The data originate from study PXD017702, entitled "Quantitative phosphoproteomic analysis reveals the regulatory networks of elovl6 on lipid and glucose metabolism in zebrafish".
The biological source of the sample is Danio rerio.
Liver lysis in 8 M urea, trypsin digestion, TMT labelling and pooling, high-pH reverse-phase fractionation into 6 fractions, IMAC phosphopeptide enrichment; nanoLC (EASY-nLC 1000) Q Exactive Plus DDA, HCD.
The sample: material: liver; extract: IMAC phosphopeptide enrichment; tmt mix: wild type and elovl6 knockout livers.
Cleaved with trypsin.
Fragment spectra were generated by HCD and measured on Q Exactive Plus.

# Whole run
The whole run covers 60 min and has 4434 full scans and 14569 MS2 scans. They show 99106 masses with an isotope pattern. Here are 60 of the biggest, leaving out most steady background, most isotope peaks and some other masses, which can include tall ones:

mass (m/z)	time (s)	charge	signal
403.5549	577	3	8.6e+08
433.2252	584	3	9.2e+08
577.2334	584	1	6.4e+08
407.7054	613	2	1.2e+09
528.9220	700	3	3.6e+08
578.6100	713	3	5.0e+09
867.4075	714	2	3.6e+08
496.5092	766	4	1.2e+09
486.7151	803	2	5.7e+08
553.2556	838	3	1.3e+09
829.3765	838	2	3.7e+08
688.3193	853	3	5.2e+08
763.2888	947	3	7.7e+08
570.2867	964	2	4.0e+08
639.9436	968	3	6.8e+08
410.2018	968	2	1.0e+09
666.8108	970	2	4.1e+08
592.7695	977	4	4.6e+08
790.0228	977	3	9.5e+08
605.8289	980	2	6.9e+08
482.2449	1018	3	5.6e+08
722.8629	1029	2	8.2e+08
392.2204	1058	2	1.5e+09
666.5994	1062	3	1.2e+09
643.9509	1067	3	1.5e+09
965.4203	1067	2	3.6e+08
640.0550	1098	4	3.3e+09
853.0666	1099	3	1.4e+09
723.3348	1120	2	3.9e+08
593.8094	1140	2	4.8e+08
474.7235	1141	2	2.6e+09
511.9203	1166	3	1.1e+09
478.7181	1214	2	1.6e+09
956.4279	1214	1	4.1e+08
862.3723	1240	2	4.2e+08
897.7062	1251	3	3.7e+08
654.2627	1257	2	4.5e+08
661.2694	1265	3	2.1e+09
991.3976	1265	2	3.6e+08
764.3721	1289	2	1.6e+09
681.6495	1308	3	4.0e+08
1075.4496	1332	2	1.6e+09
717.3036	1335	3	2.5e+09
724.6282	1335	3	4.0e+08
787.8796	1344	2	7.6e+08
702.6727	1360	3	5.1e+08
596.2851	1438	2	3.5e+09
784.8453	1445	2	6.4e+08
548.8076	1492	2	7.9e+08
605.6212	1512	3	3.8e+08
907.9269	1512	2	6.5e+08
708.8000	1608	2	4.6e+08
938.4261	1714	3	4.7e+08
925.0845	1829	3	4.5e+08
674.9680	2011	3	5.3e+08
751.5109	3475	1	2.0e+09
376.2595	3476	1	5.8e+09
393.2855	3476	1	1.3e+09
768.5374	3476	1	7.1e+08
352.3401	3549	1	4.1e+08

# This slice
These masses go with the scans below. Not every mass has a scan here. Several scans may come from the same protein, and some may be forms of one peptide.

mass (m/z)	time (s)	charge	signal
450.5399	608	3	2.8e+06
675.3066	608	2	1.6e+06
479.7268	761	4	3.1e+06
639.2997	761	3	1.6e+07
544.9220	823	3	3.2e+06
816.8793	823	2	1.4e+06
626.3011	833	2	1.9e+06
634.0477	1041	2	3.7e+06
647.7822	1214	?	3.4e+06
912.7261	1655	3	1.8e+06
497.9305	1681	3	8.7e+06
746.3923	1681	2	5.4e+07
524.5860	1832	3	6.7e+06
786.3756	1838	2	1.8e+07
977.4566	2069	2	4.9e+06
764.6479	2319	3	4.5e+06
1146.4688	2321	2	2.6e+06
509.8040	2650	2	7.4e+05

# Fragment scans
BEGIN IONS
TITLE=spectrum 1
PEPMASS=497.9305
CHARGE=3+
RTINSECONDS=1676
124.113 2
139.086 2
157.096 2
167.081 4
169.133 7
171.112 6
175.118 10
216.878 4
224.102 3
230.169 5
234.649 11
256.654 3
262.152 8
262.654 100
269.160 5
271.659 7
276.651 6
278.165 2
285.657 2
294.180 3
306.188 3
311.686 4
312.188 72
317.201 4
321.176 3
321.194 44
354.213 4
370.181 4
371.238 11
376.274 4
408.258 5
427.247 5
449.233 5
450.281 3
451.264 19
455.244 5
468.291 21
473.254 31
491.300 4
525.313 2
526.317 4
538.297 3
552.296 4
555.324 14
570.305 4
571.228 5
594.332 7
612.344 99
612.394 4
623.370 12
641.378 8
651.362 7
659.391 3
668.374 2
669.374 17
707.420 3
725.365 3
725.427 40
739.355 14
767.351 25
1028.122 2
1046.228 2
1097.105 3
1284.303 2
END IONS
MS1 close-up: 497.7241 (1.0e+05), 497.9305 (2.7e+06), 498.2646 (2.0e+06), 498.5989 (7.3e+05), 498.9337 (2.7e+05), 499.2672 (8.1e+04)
Marked peaks:
y1 175.12
y3 371.24
y4 468.29
y4++ 234.65
y5 555.32
y5++ 278.17
y6 612.34
y7 725.43
b1 317.20
b3 571.23
b5 767.35
y3-NH3 354.21
y4-H2O 450.28
y4-NH3 451.26
y5-NH3 538.30
y5-H2O++ 269.16
y6-H2O 594.33
y7-H2O 707.42
b3-H3PO4 473.25
b4-H3PO4 570.31
b5-H3PO4 669.37
a5 739.36
internal IG 171.11
internal PPV 294.18
intact tag 230.17
Putative peptide: (+229.16)-SSS(+79.97)PVIGSPPVR (prob. 65%); (+229.16)-SS(+79.97)SPVIGSPPVR (prob. 30%)

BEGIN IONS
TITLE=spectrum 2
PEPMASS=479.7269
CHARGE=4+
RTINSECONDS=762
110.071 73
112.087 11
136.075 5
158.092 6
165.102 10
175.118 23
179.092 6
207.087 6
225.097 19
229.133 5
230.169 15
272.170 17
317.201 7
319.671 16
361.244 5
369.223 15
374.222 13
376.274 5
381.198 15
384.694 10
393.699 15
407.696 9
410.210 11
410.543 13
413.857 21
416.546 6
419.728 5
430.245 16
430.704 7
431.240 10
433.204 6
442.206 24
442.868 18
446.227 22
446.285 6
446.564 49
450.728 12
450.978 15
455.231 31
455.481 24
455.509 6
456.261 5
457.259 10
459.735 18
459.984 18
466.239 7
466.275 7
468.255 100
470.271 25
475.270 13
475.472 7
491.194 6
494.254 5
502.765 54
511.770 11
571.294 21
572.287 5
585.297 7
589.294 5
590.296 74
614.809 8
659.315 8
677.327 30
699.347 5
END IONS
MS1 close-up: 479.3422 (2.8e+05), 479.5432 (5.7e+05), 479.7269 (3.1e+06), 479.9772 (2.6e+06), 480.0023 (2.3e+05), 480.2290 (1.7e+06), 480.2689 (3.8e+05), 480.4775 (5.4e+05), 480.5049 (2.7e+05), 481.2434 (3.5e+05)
Marked peaks:
y1 175.12
y2 272.17
y3 369.22
y4 470.27
y5 585.30
y7++ 419.73
y8++ 468.26
y10+++ 413.86
y11+++ 442.87
b1 317.20
b2 374.22
b3 475.27
b4 590.30
b5 677.33
b6++ 407.70
b7++ 491.19
y1-NH3 158.09
y9-H3PO4++ 502.77
y10-H3PO4++ 571.29
y11-H3PO4++ 614.81
b3-H2O 457.26
b4-H2O 572.29
b5-H2O 659.32
b7-H3PO4++ 442.21
precursor-H3PO4++++ 455.23
precursor-NH3++++ 475.47
internal SH-H2O 207.09
internal SH 225.10
internal PPRD 466.24
H immonium 110.07
R-NH3 immonium 112.09
intact tag 230.17
precursor-H3PO4++++ isotope 455.48
Putative peptide: (+229.16)-SGTDSHS(+79.97)PPRDTPPR (prob. 99%)

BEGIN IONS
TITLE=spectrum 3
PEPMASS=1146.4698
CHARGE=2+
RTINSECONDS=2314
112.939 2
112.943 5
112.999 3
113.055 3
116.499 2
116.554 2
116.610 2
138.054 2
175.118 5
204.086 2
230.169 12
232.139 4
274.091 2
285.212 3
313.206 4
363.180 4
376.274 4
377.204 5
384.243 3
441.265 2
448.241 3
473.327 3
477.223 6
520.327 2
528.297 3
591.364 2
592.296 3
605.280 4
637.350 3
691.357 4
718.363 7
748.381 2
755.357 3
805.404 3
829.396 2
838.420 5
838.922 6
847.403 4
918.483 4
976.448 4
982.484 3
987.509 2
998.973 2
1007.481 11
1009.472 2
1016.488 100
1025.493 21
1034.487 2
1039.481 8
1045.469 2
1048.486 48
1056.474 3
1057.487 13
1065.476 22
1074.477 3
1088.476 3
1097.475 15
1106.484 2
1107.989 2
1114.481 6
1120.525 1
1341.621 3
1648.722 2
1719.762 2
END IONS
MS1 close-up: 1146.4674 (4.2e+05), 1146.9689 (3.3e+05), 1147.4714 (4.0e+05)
Marked peaks:
y1 175.12
y2 232.14
y3 363.18
y4 477.22
y5 605.28
y6 718.36
y7 847.40
y8 976.45
b1 377.20
b2 448.24
b4 592.30
b5 755.36
b8 982.48
y7-H2O 829.40
y9-H3PO4 1045.47
b2-CH4SO 384.24
b3-CH4SO 441.27
b4-CH4SO 528.30
b5-CH4SO 691.36
b6-CH4SO 748.38
b7-CH4SO 805.40
b8-CH4SO 918.48
precursor-H3PO4++ 1097.48
intact tag 230.17
Putative peptide: (+229.16)-M(+15.99)AGSYGGLS(+79.97)S(+79.97)EELQNMGR (prob. 99%)

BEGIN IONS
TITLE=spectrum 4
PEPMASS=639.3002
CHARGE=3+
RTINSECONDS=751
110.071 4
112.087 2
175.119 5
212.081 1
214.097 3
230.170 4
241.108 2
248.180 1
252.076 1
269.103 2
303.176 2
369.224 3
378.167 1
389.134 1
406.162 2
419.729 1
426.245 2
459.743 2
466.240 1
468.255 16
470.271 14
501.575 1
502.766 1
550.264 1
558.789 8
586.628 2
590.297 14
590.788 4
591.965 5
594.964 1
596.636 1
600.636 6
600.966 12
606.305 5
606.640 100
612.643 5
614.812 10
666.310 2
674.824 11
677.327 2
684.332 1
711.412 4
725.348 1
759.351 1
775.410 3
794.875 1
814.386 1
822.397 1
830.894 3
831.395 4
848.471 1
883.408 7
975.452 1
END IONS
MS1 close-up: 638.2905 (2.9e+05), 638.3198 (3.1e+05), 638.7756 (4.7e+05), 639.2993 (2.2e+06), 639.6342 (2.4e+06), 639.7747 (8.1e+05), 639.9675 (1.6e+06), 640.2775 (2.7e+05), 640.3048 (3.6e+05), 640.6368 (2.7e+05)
The same neutral mass as scan 2, in a different charge state and at about the same time. Shared peaks include that scan's b4, b5, y1, y3, y4, y7++ and y8++.
Marked peaks:
y1 175.12
y3 369.22
y4 470.27
y7++ 419.73
y8++ 468.26
b4 590.30
b5 677.33
b6 814.39
y8-NH3++ 459.74
y9-H3PO4++ 502.77
y11-H3PO4++ 614.81
b7-H3PO4 883.41
b11-H3PO4++ 674.82
b12-H3PO4++ 725.35
b14-H3PO4++ 822.40
precursor-H3PO4+++ 606.64
internal PPRD 466.24
H immonium 110.07
R-NH3 immonium 112.09
intact tag 230.17
Putative peptide: (+229.16)-SGTDSHS(+79.97)PPRDTPPR (prob. 99%)

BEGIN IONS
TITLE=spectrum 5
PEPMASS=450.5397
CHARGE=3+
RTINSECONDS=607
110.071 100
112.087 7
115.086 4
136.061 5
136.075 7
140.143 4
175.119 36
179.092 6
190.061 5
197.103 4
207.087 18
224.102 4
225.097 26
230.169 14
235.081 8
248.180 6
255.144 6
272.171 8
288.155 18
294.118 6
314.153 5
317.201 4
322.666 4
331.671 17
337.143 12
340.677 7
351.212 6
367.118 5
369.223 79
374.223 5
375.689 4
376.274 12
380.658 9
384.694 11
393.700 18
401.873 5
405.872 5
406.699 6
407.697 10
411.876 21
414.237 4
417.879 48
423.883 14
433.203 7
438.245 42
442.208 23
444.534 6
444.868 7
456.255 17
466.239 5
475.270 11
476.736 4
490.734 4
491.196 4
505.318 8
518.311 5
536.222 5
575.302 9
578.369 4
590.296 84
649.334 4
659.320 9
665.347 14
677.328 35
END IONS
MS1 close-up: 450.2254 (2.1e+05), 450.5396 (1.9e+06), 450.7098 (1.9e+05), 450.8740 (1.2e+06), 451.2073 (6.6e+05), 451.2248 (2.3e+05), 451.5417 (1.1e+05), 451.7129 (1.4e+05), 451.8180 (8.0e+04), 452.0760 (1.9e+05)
Compared with scan 2, this peptide measures about 566.28 Da lighter. Recurring here: scan 2's b3, b4, b5, b6++, b7++, y1, y2 and y3.
Marked peaks:
y1 175.12
y2 272.17
y3 369.22
y4 536.22
y5++ 337.14
y6++ 380.66
b1 317.20
b2 374.22
b3 475.27
b4 590.30
b5 677.33
b6++ 407.70
b7++ 491.20
y2-NH3 255.14
y3-H2O 351.21
y4-H3PO4 438.25
y5-H3PO4 575.30
y5-H3PO4++ 288.16
y6-H3PO4++ 331.67
b5-H2O 659.32
b7-H3PO4++ 442.21
b8-H3PO4++ 490.73
a5 649.33
precursor-H3PO4+++ 417.88
precursor-H2O+++ 444.53
internal SH-CO 197.10
internal SH-H2O 207.09
internal SH 225.10
H immonium 110.07
R-NH3 immonium 112.09
intact tag 230.17
precursor-H2O+++ isotope 444.87
Putative peptide: (+229.16)-SGTDSHS(+79.97)PPR (prob. 99%)

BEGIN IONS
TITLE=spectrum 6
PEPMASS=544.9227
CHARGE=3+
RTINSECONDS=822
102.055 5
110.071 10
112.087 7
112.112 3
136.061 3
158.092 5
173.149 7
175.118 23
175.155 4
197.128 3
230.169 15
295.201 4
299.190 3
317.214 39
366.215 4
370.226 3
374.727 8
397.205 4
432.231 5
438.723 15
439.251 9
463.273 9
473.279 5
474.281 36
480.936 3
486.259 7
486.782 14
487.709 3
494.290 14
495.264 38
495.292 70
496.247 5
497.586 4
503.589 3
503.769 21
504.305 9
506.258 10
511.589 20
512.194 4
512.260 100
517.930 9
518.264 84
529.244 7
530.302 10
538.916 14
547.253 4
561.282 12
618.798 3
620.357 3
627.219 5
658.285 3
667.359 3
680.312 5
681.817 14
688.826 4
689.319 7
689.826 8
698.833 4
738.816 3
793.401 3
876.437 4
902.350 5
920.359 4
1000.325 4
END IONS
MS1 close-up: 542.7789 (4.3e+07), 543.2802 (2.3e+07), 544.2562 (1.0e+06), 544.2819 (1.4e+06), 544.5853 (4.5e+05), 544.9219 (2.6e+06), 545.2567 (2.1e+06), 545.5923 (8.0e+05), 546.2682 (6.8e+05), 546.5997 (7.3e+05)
Marked peaks:
y1 175.12
y3++ 317.21
y4++ 374.73
y5++ 439.25
y6++ 503.77
y7++ 561.28
y8++ 618.80
b2 512.19
b3 627.22
b6 1000.33
y1-NH3 158.09
y4-NH3++ 366.22
b3-H3PO4 529.24
b4-H3PO4 658.29
b6-H3PO4 902.35
precursor-H3PO4+++ 512.26
precursor-H2O+++ 538.92
E immonium 102.06
R-NH3 immonium 112.09
intact tag 230.17
Putative peptide: (+229.16)-S(+79.97)DDEEDTK(+229.16)R (prob. 99%)

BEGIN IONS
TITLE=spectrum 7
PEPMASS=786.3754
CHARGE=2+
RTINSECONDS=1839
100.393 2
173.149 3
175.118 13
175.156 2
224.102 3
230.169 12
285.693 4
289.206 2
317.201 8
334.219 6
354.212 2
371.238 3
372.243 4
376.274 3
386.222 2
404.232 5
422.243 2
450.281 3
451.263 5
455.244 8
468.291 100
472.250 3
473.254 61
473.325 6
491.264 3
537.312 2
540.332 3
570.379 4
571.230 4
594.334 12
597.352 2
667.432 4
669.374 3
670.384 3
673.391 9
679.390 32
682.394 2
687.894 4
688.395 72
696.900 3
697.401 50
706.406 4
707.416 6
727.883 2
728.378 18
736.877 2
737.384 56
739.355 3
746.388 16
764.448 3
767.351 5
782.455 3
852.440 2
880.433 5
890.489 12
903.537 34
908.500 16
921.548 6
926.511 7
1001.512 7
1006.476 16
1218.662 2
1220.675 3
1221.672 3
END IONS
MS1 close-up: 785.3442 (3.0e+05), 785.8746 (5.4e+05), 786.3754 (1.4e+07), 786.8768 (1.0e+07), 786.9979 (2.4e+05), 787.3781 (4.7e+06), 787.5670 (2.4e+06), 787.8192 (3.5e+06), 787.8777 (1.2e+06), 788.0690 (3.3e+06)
Marked peaks:
y1 175.12
y3 371.24
y4 468.29
y9 1001.51
b1 317.20
b2 404.23
b3 571.23
b5 767.35
b6 880.43
y3-NH3 354.21
y4-H2O 450.28
y4-NH3 451.26
y5-H3PO4 537.31
y6-H3PO4 594.33
y7-H3PO4 707.42
y9-H3PO4 903.54
b2-H2O 386.22
b3-H3PO4 473.25
b5-H3PO4 669.37
b6-H3PO4 782.46
b8-H3PO4 1006.48
a1 289.21
a5 739.36
a6 852.44
precursor-H3PO4++ 737.38
intact tag 230.17
Putative peptide: (+229.16)-SSS(+79.97)PVIGS(+79.97)PPVR (prob. 98%)

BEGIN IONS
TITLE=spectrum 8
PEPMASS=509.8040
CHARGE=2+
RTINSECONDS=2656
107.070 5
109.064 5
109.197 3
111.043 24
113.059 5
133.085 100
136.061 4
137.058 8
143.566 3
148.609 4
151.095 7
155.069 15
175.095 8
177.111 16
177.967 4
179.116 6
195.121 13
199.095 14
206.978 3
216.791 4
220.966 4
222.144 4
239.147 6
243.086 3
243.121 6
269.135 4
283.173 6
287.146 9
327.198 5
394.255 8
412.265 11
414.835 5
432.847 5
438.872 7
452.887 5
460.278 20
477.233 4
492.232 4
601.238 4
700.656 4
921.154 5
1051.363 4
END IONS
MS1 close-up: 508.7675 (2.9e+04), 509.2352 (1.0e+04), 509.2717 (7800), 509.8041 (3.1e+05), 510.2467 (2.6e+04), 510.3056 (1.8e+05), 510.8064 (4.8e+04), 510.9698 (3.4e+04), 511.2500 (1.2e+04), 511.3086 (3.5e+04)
Marked peaks: nothing assigned
Putative peptide: no peptide assigned

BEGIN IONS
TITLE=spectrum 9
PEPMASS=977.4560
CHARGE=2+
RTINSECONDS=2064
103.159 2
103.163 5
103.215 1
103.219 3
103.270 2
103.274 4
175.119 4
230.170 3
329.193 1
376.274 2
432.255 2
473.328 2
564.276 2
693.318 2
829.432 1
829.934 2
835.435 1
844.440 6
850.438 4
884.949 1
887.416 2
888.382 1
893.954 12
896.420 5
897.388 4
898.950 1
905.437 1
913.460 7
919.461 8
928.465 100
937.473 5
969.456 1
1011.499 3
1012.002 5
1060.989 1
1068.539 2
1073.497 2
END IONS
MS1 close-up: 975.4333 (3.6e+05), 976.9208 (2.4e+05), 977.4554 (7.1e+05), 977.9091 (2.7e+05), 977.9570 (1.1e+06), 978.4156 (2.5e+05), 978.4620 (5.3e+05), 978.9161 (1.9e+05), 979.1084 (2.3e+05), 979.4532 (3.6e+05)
Marked peaks: nothing assigned
Putative peptide: not identified

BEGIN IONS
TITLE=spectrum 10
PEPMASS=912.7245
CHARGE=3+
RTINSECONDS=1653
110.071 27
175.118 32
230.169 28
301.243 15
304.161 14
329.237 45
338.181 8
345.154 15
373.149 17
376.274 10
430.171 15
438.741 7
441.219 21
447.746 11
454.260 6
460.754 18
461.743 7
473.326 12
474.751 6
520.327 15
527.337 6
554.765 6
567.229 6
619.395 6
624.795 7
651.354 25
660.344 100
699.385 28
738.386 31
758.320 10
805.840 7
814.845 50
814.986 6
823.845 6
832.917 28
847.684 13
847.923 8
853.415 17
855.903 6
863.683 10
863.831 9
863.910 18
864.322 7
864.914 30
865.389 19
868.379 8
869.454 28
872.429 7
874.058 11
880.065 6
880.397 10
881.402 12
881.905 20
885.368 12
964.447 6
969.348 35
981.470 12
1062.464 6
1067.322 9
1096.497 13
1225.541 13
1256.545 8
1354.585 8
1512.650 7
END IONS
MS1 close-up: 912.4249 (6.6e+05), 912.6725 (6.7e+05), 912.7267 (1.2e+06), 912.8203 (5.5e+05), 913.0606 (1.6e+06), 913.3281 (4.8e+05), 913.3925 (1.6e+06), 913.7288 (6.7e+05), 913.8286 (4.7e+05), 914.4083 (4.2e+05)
Marked peaks:
y1 175.12
y2 304.16
y3 441.22
y5 651.35
y6 738.39
y7 853.42
y8 981.47
y9 1096.50
y10 1225.54
y11 1354.59
y13 1512.65
y15++ 885.37
b1 329.24
b3 527.34
b5 699.39
b6 880.40
y8-NH3 964.45
b7-H3PO4 869.45
a1 301.24
precursor-H3PO4+++ 880.07
H immonium 110.07
intact tag 230.17
Putative peptide: (+229.16)-VPTGDT(+79.97)SPC(+57.02)GTEEDQDSPLHER (prob. 60%); (+229.16)-VPTGDTS(+79.97)PC(+57.02)GTEEDQDSPLHER (prob. 40%)

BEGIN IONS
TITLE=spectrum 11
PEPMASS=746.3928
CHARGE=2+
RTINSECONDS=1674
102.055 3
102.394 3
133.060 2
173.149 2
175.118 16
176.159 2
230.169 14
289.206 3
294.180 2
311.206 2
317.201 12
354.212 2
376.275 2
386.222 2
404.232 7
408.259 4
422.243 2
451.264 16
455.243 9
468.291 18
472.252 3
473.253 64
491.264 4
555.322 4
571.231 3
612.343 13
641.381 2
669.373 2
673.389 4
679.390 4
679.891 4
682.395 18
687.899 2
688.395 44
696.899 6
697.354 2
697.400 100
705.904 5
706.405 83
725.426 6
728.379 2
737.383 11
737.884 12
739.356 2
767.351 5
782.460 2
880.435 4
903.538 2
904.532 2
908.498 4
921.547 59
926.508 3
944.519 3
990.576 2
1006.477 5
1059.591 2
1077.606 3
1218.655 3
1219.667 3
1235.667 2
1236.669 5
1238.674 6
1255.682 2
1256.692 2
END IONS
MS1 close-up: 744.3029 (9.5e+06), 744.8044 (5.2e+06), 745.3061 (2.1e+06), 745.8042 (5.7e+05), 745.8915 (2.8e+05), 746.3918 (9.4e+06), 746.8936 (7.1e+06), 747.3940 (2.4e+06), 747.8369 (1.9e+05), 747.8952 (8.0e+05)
Relative to scan 7, this peptide measures about 79.97 Da lighter. Shared peaks include that scan's b1, b2, b3, b5, b6, y1 and y4. Moved by the same mass: scan 7's y9 to 921.55.
Marked peaks:
y1 175.12
y4 468.29
y5 555.32
y6 612.34
y7 725.43
y9 921.55
b1 317.20
b2 404.23
b3 571.23
b5 767.35
b6 880.44
y3-NH3 354.21
y4-NH3 451.26
y9-H2O 903.54
y10-H3PO4 990.58
y11-H3PO4 1077.61
b2-H2O 386.22
b3-H3PO4 473.25
b5-H3PO4 669.37
b6-H3PO4 782.46
b8-H3PO4 926.51
b8-H2O 1006.48
a1 289.21
a5 739.36
precursor-H3PO4++ 697.40
precursor-H2O++ 737.38
internal PPV 294.18
intact tag 230.17
precursor-H2O++ isotope 737.88
Putative peptide: (+229.16)-SSS(+79.97)PVIGSPPVR (prob. 99%)

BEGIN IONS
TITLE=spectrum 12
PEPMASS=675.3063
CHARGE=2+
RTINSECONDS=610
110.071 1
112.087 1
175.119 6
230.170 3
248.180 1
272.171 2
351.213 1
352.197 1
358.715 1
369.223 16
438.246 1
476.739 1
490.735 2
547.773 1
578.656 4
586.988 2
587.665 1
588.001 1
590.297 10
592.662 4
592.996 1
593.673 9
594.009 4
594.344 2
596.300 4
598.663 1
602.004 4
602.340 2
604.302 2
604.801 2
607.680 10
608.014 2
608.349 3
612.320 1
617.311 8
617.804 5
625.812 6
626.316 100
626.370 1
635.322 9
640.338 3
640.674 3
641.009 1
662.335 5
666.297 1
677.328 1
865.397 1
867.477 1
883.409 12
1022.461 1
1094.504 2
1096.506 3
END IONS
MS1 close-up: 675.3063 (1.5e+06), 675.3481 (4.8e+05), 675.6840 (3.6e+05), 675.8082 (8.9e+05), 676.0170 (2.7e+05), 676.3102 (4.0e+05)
The same neutral mass as scan 5, at another charge and at about the same time. Recurring here: scan 5's b4, b5, y1, y2 and y3.
Marked peaks:
y1 175.12
y2 272.17
y3 369.22
b4 590.30
b5 677.33
y3-H2O 351.21
y3-NH3 352.20
y4-H3PO4 438.25
y6-H3PO4 662.34
b7-H3PO4 883.41
b8-H3PO4++ 490.74
precursor-H3PO4++ 626.32
precursor-H2O++ 666.30
H immonium 110.07
R-NH3 immonium 112.09
intact tag 230.17
Putative peptide: (+229.16)-SGTDSHS(+79.97)PPR (prob. 99%)

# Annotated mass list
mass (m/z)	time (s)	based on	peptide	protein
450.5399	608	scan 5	(+229.16)-SGTDSHS(+79.97)PPR	srgap3
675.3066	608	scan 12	(+229.16)-SGTDSHS(+79.97)PPR	srgap3
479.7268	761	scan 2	(+229.16)-SGTDSHS(+79.97)PPRDTPPR	srgap3
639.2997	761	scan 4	(+229.16)-SGTDSHS(+79.97)PPRDTPPR	srgap3
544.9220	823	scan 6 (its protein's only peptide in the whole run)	(+229.16)-S(+79.97)DDEEDTK(+229.16)R	eif3c (rests on one peptide)
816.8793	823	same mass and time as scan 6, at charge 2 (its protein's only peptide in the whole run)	(+229.16)-S(+79.97)DDEEDTK(+229.16)R	eif3c (rests on one peptide)
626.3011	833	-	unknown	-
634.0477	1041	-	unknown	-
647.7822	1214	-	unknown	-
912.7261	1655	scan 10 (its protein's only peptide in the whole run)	(+229.16)-VPTGDT(+79.97)SPC(+57.02)GTEEDQDSPLHER (site uncertain)	Uncharacterized protein KIAA0930 homolog (A0A0R4IGU3) (rests on one peptide)
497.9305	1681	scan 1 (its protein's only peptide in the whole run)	(+229.16)-SSS(+79.97)PVIGSPPVR (site uncertain)	patl1 (rests on one peptide)
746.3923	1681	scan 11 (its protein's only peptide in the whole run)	(+229.16)-SSS(+79.97)PVIGSPPVR	patl1 (rests on one peptide)
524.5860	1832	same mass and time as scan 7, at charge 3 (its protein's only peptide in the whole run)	(+229.16)-SSS(+79.97)PVIGS(+79.97)PPVR	patl1 (rests on one peptide)
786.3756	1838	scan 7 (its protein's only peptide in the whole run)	(+229.16)-SSS(+79.97)PVIGS(+79.97)PPVR	patl1 (rests on one peptide)
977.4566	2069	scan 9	unknown	-
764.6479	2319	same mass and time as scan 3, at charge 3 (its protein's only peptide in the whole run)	(+229.16)-M(+15.99)AGSYGGLS(+79.97)S(+79.97)EELQNMGR	ambn (rests on one peptide)
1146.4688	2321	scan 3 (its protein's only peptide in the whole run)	(+229.16)-M(+15.99)AGSYGGLS(+79.97)S(+79.97)EELQNMGR	ambn (rests on one peptide)
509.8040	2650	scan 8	unknown	-

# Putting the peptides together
- Scans 2, 4, 5 and 12: 2 peptides of SLIT-ROBO Rho GTPase-activating protein 3 (srgap3, A0A0R4IAE2). These scans cover residues 861-875 of its 1094 residues.